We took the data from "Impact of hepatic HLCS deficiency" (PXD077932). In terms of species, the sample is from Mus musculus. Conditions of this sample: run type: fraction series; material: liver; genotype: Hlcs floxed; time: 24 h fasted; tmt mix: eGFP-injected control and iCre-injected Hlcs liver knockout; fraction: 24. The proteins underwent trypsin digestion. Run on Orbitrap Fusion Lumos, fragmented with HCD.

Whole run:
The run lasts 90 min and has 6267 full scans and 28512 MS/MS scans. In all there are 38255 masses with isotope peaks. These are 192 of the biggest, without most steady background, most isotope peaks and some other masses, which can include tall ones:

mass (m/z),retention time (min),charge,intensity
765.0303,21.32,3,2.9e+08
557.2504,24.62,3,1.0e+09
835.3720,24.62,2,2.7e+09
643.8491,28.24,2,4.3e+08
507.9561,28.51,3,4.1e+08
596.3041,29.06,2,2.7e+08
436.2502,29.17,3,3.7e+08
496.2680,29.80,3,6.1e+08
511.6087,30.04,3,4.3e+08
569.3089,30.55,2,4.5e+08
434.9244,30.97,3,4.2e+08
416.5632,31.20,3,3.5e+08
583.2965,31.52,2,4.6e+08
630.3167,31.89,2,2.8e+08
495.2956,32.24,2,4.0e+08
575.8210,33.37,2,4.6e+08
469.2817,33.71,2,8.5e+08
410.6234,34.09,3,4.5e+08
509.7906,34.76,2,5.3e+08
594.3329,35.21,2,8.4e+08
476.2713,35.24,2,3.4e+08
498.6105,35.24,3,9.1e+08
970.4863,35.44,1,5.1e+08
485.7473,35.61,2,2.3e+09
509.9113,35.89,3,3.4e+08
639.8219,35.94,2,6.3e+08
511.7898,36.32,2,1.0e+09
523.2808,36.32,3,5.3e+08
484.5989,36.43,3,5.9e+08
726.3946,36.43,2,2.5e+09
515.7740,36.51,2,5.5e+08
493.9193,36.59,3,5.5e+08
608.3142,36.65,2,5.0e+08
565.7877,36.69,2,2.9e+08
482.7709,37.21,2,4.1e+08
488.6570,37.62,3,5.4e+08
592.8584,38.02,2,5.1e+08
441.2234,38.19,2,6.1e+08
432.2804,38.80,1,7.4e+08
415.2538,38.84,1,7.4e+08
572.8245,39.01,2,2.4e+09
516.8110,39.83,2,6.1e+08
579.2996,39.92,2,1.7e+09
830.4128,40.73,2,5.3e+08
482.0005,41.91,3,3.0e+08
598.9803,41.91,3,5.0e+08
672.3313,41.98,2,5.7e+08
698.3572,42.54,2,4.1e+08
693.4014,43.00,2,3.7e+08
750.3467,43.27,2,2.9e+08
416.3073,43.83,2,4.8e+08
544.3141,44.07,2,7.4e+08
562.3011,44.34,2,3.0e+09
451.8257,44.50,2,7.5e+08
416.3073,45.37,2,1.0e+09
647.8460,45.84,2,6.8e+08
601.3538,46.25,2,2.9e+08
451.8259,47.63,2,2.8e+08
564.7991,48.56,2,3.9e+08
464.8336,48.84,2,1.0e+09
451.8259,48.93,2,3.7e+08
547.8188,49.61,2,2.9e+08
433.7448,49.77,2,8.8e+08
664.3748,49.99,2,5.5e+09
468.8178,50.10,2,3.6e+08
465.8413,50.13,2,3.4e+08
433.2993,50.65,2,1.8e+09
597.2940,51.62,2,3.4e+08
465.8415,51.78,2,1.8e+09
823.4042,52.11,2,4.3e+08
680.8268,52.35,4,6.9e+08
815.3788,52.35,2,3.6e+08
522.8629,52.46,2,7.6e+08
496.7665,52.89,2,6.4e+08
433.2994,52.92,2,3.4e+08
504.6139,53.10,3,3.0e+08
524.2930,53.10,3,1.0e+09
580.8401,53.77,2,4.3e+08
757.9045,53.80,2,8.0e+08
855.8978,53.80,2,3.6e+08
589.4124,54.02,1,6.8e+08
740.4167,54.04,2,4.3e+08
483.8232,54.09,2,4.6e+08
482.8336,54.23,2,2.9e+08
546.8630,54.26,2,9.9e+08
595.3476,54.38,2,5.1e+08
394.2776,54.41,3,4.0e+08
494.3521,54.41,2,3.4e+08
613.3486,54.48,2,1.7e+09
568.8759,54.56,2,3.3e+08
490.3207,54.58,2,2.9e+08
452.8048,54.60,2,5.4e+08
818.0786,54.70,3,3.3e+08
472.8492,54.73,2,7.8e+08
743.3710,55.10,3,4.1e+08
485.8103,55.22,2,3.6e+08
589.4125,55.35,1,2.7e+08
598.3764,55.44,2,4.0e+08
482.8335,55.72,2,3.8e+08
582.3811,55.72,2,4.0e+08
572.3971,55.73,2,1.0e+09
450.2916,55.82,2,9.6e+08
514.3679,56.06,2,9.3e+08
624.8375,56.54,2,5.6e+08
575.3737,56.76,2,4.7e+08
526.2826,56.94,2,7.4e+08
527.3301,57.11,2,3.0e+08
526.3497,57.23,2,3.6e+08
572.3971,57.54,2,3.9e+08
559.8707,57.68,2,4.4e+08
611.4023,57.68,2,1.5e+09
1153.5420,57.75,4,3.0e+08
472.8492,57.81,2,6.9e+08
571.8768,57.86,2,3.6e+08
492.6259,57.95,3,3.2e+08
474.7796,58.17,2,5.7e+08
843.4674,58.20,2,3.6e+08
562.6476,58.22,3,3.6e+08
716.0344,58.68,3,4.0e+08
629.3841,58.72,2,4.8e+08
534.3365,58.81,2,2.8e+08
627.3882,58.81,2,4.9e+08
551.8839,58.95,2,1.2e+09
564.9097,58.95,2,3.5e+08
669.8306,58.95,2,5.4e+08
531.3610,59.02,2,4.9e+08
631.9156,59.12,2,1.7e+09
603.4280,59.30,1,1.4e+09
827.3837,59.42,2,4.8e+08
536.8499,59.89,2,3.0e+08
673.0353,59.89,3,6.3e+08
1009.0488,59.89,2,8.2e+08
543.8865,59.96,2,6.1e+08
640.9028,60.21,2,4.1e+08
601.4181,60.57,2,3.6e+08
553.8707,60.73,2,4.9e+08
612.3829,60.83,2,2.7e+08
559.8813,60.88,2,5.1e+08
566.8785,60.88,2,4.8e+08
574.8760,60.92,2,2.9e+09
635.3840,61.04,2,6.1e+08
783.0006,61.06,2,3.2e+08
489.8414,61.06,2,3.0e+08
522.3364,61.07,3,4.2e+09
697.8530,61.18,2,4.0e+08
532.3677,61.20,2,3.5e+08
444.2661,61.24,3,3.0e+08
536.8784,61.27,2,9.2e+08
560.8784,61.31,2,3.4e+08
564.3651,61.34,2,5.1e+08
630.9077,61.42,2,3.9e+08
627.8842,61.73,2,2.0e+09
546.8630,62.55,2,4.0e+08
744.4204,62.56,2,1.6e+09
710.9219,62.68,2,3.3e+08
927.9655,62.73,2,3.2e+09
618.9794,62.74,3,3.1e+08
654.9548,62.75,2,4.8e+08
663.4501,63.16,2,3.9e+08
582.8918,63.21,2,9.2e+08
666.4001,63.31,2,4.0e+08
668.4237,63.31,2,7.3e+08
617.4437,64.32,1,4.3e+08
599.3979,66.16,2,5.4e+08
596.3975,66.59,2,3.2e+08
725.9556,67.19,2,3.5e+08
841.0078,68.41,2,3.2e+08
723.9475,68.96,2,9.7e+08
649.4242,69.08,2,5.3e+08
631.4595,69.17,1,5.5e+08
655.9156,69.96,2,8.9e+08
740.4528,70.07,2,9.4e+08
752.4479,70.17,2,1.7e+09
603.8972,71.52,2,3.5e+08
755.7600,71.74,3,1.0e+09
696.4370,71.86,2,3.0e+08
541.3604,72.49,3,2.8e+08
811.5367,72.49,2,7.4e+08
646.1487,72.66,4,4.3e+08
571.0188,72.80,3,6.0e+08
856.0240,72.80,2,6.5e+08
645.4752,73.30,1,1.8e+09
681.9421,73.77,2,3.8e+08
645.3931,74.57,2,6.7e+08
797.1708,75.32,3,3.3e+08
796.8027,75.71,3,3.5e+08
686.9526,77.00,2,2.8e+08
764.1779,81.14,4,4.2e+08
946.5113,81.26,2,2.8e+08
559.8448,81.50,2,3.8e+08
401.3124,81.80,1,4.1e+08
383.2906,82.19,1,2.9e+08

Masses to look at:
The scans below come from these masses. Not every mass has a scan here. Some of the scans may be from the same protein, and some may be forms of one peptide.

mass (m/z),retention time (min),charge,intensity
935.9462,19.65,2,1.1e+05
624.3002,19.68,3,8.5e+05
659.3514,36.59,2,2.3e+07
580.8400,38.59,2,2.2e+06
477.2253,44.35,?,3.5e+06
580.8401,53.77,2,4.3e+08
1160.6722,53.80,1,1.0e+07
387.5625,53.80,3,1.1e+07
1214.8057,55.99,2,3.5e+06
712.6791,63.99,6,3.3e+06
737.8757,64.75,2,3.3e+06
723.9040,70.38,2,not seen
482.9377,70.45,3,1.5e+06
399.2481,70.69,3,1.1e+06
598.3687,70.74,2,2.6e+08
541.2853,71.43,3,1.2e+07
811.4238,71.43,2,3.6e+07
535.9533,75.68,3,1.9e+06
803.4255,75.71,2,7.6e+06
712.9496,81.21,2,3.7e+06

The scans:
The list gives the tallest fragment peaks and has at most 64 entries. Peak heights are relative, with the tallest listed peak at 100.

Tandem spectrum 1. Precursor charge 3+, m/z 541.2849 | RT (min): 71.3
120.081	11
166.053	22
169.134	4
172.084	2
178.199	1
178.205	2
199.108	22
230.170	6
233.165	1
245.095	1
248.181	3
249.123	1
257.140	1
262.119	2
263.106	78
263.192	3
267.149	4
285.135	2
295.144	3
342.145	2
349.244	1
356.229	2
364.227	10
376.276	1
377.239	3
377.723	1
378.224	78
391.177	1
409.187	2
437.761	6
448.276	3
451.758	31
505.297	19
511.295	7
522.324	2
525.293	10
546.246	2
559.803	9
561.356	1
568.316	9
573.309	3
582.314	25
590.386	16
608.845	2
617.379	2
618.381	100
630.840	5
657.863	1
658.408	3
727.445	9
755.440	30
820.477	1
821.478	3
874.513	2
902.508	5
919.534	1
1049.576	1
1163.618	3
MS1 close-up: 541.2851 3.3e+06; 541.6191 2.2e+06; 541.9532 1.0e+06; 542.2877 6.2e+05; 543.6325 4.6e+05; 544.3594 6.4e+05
Peptide call: [+229.1629]-FAGLHFFNPVPM[+15.9949] (confidence 99%)
Source protein: Hydroxyacyl-coenzyme A dehydrogenase, mitochondrial (Hadh, Q61425)
Marked peaks:
immonium F 120.081
y1 166.053
y2-CH4SO 199.108
whole tag 230.170
y2-H2O 245.095
int(HF-CO) 257.140
int(FN) 262.119
y2 263.106
int(FF-CO) 267.149
int(HF) 285.135
int(FF) 295.144
a1 349.244
b1 377.239
b5++ 378.224
int(FFN) 409.187
b2 448.276
b6++ 451.758
b3 505.297
b7++ 525.293
int(HFFN) 546.246
b8-H2O++ 573.309
b8++ 582.314
a4 590.386
b4 618.381
b9++ 630.840
a5 727.445
b5 755.440
a6 874.513
b6 902.508
b7 1049.576
b8 1163.618

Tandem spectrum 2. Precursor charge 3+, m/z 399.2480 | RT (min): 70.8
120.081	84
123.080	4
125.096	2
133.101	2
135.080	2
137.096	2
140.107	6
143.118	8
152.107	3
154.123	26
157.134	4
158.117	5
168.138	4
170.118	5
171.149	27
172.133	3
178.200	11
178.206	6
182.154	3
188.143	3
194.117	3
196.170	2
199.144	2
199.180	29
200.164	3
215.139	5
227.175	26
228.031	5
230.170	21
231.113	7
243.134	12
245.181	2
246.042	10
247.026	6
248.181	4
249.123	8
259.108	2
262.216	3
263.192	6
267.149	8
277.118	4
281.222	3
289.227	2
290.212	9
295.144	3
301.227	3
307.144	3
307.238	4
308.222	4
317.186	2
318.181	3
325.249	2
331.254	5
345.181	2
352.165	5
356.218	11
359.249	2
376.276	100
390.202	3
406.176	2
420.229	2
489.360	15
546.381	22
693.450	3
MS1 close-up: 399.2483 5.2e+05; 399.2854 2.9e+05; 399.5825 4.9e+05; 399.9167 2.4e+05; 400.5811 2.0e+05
Peptide call: ILEFFGLK[+229.1629] (confidence 99%)
Source protein: Protein disulfide-isomerase (P4hb, P09103)
Marked peaks:
immonium F 120.081
a2 199.180
int(LE-CO) 215.139
b2 227.175
whole tag 230.170
int(LE) 243.134
y2++ 245.181
int(EF-CO) 249.123
int(EF-H2O) 259.108
int(FF-CO) 267.149
int(EF) 277.118
int(FF) 295.144
int(FGL) 318.181
int(FFG) 352.165
b3 356.218
y1-NH3 359.249
y1 376.276
int(LEF) 390.202
y2 489.360
y3 546.381
y4 693.450

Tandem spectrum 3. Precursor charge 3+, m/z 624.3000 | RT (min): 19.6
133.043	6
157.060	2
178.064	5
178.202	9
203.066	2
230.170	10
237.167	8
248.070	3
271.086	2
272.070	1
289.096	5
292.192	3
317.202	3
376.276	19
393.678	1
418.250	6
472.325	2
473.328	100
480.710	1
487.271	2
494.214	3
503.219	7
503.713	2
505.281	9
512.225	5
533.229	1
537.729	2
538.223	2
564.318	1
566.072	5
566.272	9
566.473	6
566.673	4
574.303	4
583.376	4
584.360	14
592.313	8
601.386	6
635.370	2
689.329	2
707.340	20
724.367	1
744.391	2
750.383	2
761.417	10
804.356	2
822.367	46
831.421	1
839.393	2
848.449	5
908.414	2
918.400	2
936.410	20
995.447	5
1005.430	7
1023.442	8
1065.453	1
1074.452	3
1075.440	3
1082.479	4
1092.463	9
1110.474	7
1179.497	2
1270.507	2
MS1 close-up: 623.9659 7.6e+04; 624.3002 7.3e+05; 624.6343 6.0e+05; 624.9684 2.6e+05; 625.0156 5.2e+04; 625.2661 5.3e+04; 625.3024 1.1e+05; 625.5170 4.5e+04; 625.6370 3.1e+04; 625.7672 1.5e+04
Peptide call: [+229.1629]-STSSDDNSSC[+57.0215]QPK[+229.1629] (confidence 99%)
Source protein: Transcobalamin-2 (Tcn2, O88968)
Marked peaks:
immonium C(cam) 133.043
int(SD) 203.066
whole tag 230.170
y2++ 237.167
int(SC[+57.0215]) 248.070
int(C[+57.0215]Q) 289.096
b1 317.202
y1 376.276
b2 418.250
y2 473.328
b3-H2O 487.271
b3 505.281
a4 564.318
b4-H2O 574.303
y3-H2O 583.376
y3-NH3 584.360
b4 592.313
y3 601.386
b5-H2O 689.329
b5 707.340
y4-NH3 744.391
y4 761.417
b6-H2O 804.356
b6 822.367
y5-NH3 831.421
y5 848.449
a7 908.414
b7-H2O 918.400
b7 936.410
a8 995.447
b8-H2O 1005.430
b8 1023.442
a9 1082.479
b9-H2O 1092.463
b9 1110.474
b10 1270.507

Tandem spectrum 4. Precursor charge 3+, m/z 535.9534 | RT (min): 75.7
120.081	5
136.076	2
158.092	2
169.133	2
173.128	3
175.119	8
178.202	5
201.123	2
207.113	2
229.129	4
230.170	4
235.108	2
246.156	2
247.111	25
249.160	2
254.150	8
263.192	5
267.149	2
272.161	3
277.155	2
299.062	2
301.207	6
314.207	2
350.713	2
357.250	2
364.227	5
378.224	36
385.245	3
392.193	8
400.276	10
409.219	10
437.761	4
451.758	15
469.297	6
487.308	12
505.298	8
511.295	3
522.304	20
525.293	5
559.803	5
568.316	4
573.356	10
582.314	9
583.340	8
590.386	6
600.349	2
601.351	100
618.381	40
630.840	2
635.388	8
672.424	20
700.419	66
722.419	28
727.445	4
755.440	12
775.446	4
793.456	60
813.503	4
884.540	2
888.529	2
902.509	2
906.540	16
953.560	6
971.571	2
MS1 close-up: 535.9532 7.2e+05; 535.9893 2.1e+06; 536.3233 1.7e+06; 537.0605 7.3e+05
Against scan 1, this peptide measures about 15.99 Da lighter. The peaks in common include that scan's b4, b5, b5++, b6, b6++, b7++, b8++ and b9++. Shifted by that mass: that scan's y2 to 247.111.
Peptide call: [+229.1629]-FAGLHFFNPVPM (confidence 99%)
Source protein: Hydroxyacyl-coenzyme A dehydrogenase, mitochondrial (Hadh, Q61425)
Marked peaks:
immonium F 120.081
whole tag 230.170
y2 247.111
b5++ 378.224
b6++ 451.758
b3 505.298
b7++ 525.293
b8++ 582.314
a4 590.386
b4 618.381
b9++ 630.840
a5 727.445
b5 755.440
b6 902.509

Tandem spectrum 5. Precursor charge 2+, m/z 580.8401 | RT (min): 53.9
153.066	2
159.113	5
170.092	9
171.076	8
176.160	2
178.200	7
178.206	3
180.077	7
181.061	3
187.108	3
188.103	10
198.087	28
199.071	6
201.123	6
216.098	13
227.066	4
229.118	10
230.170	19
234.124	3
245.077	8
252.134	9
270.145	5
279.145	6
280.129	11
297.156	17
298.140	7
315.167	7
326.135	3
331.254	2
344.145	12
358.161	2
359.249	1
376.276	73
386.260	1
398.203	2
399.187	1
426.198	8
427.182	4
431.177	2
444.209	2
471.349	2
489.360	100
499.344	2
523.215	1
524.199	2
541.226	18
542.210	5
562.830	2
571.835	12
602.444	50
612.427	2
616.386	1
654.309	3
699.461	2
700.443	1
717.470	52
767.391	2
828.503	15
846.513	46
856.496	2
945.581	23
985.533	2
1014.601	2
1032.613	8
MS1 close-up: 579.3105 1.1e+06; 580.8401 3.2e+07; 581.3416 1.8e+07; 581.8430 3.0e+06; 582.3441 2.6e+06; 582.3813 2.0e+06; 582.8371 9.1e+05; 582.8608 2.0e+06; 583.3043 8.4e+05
Peptide call: QSVEDILK[+229.1629] (confidence 99%)
Source protein: Phosphoglucomutase-1 (Pgm1, Q9D0F9)
Marked peaks:
int(SV-CO) 159.113
int(SV) 187.108
a2 188.103
b2-H2O 198.087
b2-NH3 199.071
int(VE-CO) 201.123
b2 216.098
int(ED-H2O) 227.066
int(VE) 229.118
whole tag 230.170
int(ED) 245.077
b3-H2O 297.156
b3-NH3 298.140
b3 315.167
int(VED-H2O) 326.135
int(VED) 344.145
int(EDI) 358.161
y1-NH3 359.249
y1 376.276
b4-H2O 426.198
b4-NH3 427.182
int(SVED) 431.177
b4 444.209
y2-H2O 471.349
y2 489.360
b5-H2O 541.226
b5-NH3 542.210
precursor-H2O++ 571.835
y3 602.444
b6-H2O 654.309
y4-H2O 699.461
y4-NH3 700.443
y4 717.470
b7-H2O 767.391
y5-H2O 828.503
y5 846.513
y6 945.581
y7-H2O 1014.601
y7 1032.613

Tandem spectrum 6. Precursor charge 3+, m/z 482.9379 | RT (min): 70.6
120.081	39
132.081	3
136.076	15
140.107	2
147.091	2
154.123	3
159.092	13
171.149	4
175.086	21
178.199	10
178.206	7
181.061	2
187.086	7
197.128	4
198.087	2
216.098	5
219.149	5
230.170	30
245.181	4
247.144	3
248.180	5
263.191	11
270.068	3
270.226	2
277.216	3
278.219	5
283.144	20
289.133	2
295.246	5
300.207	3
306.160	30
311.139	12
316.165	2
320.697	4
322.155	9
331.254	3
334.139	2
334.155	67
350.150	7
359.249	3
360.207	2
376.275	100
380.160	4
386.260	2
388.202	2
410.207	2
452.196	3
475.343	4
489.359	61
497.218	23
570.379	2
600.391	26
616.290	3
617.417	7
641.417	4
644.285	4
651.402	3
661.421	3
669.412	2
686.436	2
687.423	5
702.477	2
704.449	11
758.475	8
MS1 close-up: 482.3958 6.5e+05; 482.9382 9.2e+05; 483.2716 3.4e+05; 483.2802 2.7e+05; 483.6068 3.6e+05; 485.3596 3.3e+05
Peptide call: FWYFVSQLK[+229.1629] (confidence 99%)
Source protein: Large ribosomal subunit protein eL20 (Rpl18a, P62717)
Marked peaks:
immonium F 120.081
immonium Y 136.076
immonium W 159.092
int(SQ-H2O) 198.087
int(SQ) 216.098
int(FV-CO) 219.149
whole tag 230.170
y2++ 245.181
int(FV) 247.144
int(YF-CO) 283.144
a2 306.160
int(YF) 311.139
int(WY-CO) 322.155
b2 334.155
int(WY) 350.150
y1-NH3 359.249
y1 376.275
int(YFV) 410.207
y2 489.359
b3 497.218
y3-NH3 600.391
a4 616.290
y3 617.417
b4 644.285
y4-H2O 686.436
y4-NH3 687.423
y4 704.449

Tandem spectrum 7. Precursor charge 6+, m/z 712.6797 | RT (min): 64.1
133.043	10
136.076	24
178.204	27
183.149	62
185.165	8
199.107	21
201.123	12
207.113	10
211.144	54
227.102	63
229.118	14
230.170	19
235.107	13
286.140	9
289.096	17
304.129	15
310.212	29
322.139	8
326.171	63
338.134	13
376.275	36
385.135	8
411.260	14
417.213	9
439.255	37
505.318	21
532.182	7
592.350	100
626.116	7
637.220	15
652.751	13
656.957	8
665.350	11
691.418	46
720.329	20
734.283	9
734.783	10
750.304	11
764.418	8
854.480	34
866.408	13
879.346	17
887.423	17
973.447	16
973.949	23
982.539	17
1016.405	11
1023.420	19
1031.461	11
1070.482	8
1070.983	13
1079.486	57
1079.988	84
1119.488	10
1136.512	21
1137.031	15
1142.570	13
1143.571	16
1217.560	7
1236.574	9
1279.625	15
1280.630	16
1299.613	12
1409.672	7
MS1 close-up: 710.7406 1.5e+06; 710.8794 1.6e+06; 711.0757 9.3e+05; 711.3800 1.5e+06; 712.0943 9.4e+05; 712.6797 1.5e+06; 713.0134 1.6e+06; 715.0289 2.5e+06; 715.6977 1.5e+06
Peptide call: unassigned

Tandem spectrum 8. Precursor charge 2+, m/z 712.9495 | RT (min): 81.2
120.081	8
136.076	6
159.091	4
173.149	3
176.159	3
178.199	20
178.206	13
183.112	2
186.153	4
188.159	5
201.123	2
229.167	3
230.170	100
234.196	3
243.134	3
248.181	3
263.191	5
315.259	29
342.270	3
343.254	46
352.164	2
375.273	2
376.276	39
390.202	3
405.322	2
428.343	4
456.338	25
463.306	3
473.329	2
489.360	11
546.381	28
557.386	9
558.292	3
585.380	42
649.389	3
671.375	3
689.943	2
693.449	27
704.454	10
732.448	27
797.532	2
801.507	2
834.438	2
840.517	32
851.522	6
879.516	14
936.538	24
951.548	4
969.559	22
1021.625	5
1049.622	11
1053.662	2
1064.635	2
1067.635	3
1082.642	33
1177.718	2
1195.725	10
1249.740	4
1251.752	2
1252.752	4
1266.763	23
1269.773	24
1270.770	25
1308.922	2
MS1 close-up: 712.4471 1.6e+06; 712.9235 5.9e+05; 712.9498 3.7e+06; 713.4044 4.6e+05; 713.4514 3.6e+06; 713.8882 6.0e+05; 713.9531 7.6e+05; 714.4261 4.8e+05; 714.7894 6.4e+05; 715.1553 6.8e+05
Compared with scan 2, this peptide measures about 229.16 Da heavier. The peaks in common include that scan's y1, y2, y3 and y4. Shifted by that mass: that scan's b2 to 456.338, b3 to 585.380.
Peptide call: [+229.1629]-ILEFFGLK[+229.1629] (confidence 99%)
Source protein: Protein disulfide-isomerase (P4hb, P09103)
Marked peaks:
immonium F 120.081
whole tag 230.170
int(LE) 243.134
a1 315.259
b1 343.254
int(FFG) 352.164
y1 376.276
int(LEF) 390.202
a2 428.343
b2 456.338
y2 489.360
y3 546.381
a3 557.386
b3 585.380
y4 693.449
a4 704.454
b4 732.448
y5 840.517
a5 851.522
b5 879.516
b6 936.538
y6-H2O 951.548
y6 969.559
a7 1021.625
b7 1049.622
y7-H2O 1064.635
y7 1082.642

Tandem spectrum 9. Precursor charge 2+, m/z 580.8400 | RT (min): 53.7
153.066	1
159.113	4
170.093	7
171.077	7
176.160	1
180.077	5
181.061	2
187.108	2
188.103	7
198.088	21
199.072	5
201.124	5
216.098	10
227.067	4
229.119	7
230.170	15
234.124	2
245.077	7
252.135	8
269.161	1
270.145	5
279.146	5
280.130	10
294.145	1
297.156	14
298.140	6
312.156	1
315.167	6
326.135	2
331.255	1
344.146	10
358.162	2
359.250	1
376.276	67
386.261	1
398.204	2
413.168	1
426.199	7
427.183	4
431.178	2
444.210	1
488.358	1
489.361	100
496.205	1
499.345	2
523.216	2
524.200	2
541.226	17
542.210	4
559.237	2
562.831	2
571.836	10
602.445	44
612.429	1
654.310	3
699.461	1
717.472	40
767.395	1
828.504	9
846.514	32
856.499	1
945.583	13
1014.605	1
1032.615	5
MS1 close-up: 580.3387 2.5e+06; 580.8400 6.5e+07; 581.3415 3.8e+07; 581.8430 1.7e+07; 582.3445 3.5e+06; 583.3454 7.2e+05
The same precursor as scan 5 and at about the same time. The peaks in common include that scan's b4, y1, y2, y3, y4, y5, y6 and y7.
Peptide call: QSVEDILK[+229.1629] (confidence 99%)
Source protein: Phosphoglucomutase-1 (Pgm1, Q9D0F9)
Marked peaks:
int(SV-CO) 159.113
int(SV) 187.108
a2 188.103
b2-H2O 198.088
b2-NH3 199.072
int(VE-CO) 201.124
b2 216.098
int(ED-H2O) 227.067
int(VE) 229.119
whole tag 230.170
int(ED) 245.077
b3-H2O 297.156
b3-NH3 298.140
b3 315.167
int(VED-H2O) 326.135
int(VED) 344.146
int(EDI) 358.162
y1-NH3 359.250
y1 376.276
b4-H2O 426.199
b4-NH3 427.183
int(SVED) 431.178
b4 444.210
y2 489.361
b5-H2O 541.226
b5-NH3 542.210
b5 559.237
precursor-H2O++ 571.836
y3 602.445
b6-H2O 654.310
y4-H2O 699.461
y4 717.472
b7-H2O 767.395
y5-H2O 828.504
y5 846.514
y6 945.583
y7-H2O 1014.605
y7 1032.615

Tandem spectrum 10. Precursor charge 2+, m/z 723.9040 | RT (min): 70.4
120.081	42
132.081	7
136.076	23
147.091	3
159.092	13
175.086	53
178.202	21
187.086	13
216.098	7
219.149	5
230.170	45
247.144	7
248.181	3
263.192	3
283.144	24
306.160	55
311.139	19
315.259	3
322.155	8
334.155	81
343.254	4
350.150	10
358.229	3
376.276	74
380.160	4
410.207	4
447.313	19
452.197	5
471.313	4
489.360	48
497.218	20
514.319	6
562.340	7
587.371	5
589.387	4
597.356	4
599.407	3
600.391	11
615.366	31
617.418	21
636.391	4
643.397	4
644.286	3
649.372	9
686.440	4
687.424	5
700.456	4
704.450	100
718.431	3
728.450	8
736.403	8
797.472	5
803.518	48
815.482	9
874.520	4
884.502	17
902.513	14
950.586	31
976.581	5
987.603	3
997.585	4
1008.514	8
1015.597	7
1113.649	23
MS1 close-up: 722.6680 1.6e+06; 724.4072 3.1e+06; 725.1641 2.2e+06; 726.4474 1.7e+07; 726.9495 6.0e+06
The same neutral mass as scan 6, in a different charge state and at about the same time. Shared peaks include that scan's b2, b3, b4, y1, y2, y3 and y4.
Peptide call: FWYFVSQLK[+229.1629] (confidence 99%)
Source protein: Large ribosomal subunit protein eL20 (Rpl18a, P62717)
Marked peaks:
immonium F 120.081
immonium Y 136.076
immonium W 159.092
int(SQ) 216.098
int(FV-CO) 219.149
whole tag 230.170
int(FV) 247.144
int(YF-CO) 283.144
a2 306.160
int(YF) 311.139
int(WY-CO) 322.155
b2 334.155
int(WY) 350.150
y1 376.276
int(YFV) 410.207
y2 489.360
b3 497.218
y3-H2O 599.407
y3-NH3 600.391
y3 617.418
b4 644.286
y4-H2O 686.440
y4-NH3 687.424
y4 704.450
y5 803.518
y6 950.586
y7 1113.649

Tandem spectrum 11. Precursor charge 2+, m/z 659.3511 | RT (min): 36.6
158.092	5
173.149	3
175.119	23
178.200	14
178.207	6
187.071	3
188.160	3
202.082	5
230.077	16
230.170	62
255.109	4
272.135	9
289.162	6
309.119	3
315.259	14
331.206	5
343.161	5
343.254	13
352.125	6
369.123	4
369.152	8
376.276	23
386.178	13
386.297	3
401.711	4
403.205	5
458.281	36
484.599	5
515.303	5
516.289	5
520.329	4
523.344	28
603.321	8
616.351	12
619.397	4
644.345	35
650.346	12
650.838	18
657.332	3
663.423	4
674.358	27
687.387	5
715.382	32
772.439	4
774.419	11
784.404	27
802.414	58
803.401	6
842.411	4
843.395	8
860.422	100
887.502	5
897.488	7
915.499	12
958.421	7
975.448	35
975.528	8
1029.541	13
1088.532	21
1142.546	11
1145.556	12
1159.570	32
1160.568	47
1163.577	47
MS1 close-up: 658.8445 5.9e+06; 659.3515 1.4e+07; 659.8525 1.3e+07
Peptide call: [+229.1629]-LDGEASINNR (confidence 99%)
Source protein: Activator of 90 kDa heat shock protein ATPase homolog 1 (Ahsa1, Q8BK64)
Marked peaks:
y1-NH3 158.092
y1 175.119
int(GE) 187.071
whole tag 230.170
y2-NH3 272.135
y2 289.162
a1 315.259
b1 343.254
y3-NH3 386.178
y3 403.205
b2 458.281
b3 515.303
y4 516.289
y5 603.321
a4 616.351
b4 644.345
precursor-H2O++ 650.346
precursor-NH3++ 650.838
y6-NH3 657.332
y6 674.358
a5 687.387
b5 715.382
a6 774.419
b6-H2O 784.404
b6 802.414
y7 803.401
y8-H2O 842.411
y8-NH3 843.395
y8 860.422
a7 887.502
b7-H2O 897.488
b7 915.499
y9-NH3 958.421
y9 975.448
b8 1029.541

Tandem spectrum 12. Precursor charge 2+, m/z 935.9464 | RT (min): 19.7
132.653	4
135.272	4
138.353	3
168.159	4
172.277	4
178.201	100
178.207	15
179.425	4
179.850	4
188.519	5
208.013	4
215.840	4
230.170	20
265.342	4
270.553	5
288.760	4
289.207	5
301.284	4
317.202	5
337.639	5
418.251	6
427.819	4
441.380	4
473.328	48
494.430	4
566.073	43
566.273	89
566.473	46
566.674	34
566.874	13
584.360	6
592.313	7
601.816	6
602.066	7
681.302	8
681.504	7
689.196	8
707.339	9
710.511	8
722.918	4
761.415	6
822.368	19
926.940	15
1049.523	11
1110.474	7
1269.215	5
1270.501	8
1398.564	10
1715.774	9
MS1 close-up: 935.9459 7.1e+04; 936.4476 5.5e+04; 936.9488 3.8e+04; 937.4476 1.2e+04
The same neutral mass as scan 3, at another charge and at about the same time. Recurring here: scan 3's b2, b4, b5, b6, b9, b10, y2 and y4.
Peptide call: [+229.1629]-STSSDDNSSC[+57.0215]QPK[+229.1629] (confidence 99%)
Source protein: Transcobalamin-2 (Tcn2, O88968)
Marked peaks:
whole tag 230.170
a1 289.207
b1 317.202
b2 418.251
y2 473.328
y3-NH3 584.360
b4 592.313
b5 707.339
y4 761.415
b6 822.368
precursor-H2O++ 926.940
y7 1049.523
b9 1110.474
b10 1270.501
b11 1398.564

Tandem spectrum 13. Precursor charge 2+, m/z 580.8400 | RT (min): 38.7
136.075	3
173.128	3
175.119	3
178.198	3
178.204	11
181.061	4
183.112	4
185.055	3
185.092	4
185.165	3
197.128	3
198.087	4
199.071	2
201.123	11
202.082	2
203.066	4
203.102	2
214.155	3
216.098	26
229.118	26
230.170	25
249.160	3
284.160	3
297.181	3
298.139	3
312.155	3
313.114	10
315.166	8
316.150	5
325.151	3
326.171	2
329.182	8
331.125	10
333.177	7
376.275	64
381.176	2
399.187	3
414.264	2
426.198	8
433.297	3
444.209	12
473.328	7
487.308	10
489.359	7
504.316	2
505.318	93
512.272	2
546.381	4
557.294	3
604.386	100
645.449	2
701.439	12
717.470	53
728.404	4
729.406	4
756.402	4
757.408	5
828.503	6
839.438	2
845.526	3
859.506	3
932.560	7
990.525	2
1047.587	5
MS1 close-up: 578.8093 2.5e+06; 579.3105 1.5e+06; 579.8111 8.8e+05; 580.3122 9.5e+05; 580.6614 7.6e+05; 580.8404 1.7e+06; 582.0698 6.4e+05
Peptide call: IDSQLVEK[+229.1629] (confidence 99%)
Source protein: Transcobalamin-2 (Tcn2, O88968)
Marked peaks:
int(DS-H2O) 185.055
int(SQ-H2O) 198.087
a2 201.123
int(DS) 203.066
int(SQ) 216.098
b2 229.118
whole tag 230.170
b3-H2O 298.139
int(DSQ-H2O) 313.114
b3 316.150
int(SQL) 329.182
int(DSQ) 331.125
y1 376.275
y5-H2O++ 414.264
b4-H2O 426.198
b4 444.209
y2-H2O 487.308
y2 505.318
b5 557.294
y3 604.386
y4 717.470
y5-NH3 828.503
y5 845.526
y6 932.560
y7 1047.587

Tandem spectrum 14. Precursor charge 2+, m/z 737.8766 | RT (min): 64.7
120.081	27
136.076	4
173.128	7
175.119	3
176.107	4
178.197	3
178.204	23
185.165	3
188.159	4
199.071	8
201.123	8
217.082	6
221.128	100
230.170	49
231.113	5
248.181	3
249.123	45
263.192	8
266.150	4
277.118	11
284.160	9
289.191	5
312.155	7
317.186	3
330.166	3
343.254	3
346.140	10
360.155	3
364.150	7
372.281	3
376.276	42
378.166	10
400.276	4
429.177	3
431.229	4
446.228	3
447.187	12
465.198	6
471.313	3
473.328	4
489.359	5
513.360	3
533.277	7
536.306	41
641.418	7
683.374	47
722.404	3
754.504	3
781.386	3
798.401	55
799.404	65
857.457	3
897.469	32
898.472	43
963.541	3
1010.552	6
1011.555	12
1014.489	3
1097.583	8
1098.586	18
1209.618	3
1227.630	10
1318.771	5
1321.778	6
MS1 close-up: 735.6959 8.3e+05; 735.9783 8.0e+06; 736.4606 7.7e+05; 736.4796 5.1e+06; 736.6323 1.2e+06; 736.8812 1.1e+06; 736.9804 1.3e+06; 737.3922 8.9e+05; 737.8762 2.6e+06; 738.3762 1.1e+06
Peptide call: TFESLVDFC[+57.0215]K[+229.1629] (confidence 99%)
Source protein: Hydroxyacyl-coenzyme A dehydrogenase, mitochondrial (Hadh, Q61425)
Marked peaks:
immonium F 120.081
int(SL-CO) 173.128
int(ES-H2O) 199.071
int(SL) 201.123
int(ES) 217.082
a2 221.128
whole tag 230.170
b2-H2O 231.113
b2 249.123
int(FE) 277.118
int(ESL-H2O) 312.155
int(ESL) 330.166
int(FES-H2O) 346.140
b3-H2O 360.155
int(FES) 364.150
y1 376.276
b3 378.166
b4-H2O 447.187
b4 465.198
y2 536.306
y3 683.374
y4 798.401
y5 897.469
y6 1010.552
y7 1097.583

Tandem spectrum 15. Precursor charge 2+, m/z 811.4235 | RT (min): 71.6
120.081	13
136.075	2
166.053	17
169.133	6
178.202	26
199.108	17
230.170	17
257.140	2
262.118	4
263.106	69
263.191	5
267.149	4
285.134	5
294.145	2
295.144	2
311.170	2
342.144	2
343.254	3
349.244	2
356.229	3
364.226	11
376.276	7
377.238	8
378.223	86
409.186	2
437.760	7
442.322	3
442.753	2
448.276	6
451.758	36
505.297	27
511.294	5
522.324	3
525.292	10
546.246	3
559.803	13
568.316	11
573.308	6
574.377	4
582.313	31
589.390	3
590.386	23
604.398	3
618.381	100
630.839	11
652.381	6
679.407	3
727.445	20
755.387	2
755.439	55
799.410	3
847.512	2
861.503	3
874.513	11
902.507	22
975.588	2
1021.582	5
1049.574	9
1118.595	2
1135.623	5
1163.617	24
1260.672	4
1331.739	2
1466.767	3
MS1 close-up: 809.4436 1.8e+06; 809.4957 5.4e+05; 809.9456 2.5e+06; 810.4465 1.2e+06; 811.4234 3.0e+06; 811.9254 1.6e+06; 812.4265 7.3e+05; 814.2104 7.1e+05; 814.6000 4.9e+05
The same neutral mass as scan 1, in a different charge state and at about the same time. The peaks in common include scan 1's b6++, b7, b7++, b8, b8++, b9++, y1 and y2.
Peptide call: [+229.1629]-FAGLHFFNPVPM[+15.9949] (confidence 90%); or [+229.1629]-FAGLHFFNPVP[+15.9949]M (confidence 10%)
Too few site-determining ions to place the modification firmly.
Source protein: Hydroxyacyl-coenzyme A dehydrogenase, mitochondrial (Hadh, Q61425)
Marked peaks for the first candidate:
immonium F 120.081
y1 166.053
y2-CH4SO 199.108
whole tag 230.170
int(HF-CO) 257.140
int(FN) 262.118
y2 263.106
int(FF-CO) 267.149
int(HF) 285.134
int(FF) 295.144
int(NPV) 311.170
a1 349.244
b1 377.238
int(FFN) 409.186
b6-H2O++ 442.753
b2 448.276
b6++ 451.758
b3 505.297
b7++ 525.292
int(HFFN) 546.246
b8-H2O++ 573.308
b8++ 582.313
a4 590.386
b4 618.381
b9++ 630.839
a5 727.445
b5 755.439
a6 874.513
b6 902.507
a7 1021.582
b7 1049.574
a8 1135.623
b8 1163.617
b9 1260.672

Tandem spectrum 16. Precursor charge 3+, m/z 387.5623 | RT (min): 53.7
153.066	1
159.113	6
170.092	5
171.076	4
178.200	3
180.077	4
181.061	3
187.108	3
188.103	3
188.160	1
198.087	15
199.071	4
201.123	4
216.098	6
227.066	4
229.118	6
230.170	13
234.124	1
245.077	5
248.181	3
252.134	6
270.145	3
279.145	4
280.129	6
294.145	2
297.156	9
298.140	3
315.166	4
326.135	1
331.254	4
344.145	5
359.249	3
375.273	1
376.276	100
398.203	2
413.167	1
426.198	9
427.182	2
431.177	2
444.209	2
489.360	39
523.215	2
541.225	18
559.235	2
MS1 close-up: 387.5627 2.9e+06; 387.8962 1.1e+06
The same neutral mass as scan 9, at another charge and at about the same time. Recurring here: that scan's b2, b3, b4, b5, y1 and y2.
Peptide call: QSVEDILK[+229.1629] (confidence 99%)
Source protein: Phosphoglucomutase-1 (Pgm1, Q9D0F9)
Marked peaks:
int(SV-CO) 159.113
int(SV) 187.108
a2 188.103
b2-H2O 198.087
b2-NH3 199.071
int(VE-CO) 201.123
b2 216.098
int(ED-H2O) 227.066
int(VE) 229.118
whole tag 230.170
int(ED) 245.077
b3-H2O 297.156
b3-NH3 298.140
b3 315.166
int(VED-H2O) 326.135
int(VED) 344.145
y1-NH3 359.249
y1 376.276
b4-H2O 426.198
b4-NH3 427.182
int(SVED) 431.177
b4 444.209
y2 489.360
b5-H2O 541.225
b5 559.235

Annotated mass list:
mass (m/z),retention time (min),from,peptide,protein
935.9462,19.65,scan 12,[+229.1629]-STSSDDNSSC[+57.0215]QPK[+229.1629],Tcn2
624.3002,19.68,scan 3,[+229.1629]-STSSDDNSSC[+57.0215]QPK[+229.1629],Tcn2
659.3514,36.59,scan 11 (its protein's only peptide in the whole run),[+229.1629]-LDGEASINNR,Ahsa1 (rests on one peptide)
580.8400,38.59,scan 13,IDSQLVEK[+229.1629],Tcn2
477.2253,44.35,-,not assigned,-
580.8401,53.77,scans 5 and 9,QSVEDILK[+229.1629],Pgm1
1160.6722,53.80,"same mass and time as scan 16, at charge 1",QSVEDILK[+229.1629],Pgm1
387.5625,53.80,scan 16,QSVEDILK[+229.1629],Pgm1
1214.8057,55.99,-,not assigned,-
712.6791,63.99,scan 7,not assigned,-
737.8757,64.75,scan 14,TFESLVDFC[+57.0215]K[+229.1629],Hadh
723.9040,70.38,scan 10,FWYFVSQLK[+229.1629],Rpl18a
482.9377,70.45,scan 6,FWYFVSQLK[+229.1629],Rpl18a
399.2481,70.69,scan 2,ILEFFGLK[+229.1629],P4hb
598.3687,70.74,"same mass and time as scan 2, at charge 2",ILEFFGLK[+229.1629],P4hb
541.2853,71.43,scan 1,[+229.1629]-FAGLHFFNPVPM[+15.9949],Hadh
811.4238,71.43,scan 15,[+229.1629]-FAGLHFFNPVPM[+15.9949] (site uncertain),Hadh
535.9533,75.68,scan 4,[+229.1629]-FAGLHFFNPVPM,Hadh
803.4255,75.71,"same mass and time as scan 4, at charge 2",[+229.1629]-FAGLHFFNPVPM,Hadh
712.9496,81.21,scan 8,[+229.1629]-ILEFFGLK[+229.1629],P4hb

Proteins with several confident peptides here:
- Scans 1, 4, 14 and 15: 2 peptides of Hydroxyacyl-coenzyme A dehydrogenase, mitochondrial (Hadh, Q61425). These scans cover residues 166-177 and 193-202 of its 314 residues.
- Scans 3, 12 and 13: 2 peptides of Transcobalamin-2 (Tcn2, O88968). These scans cover residues 26-33 and 87-99 of its 430 residues.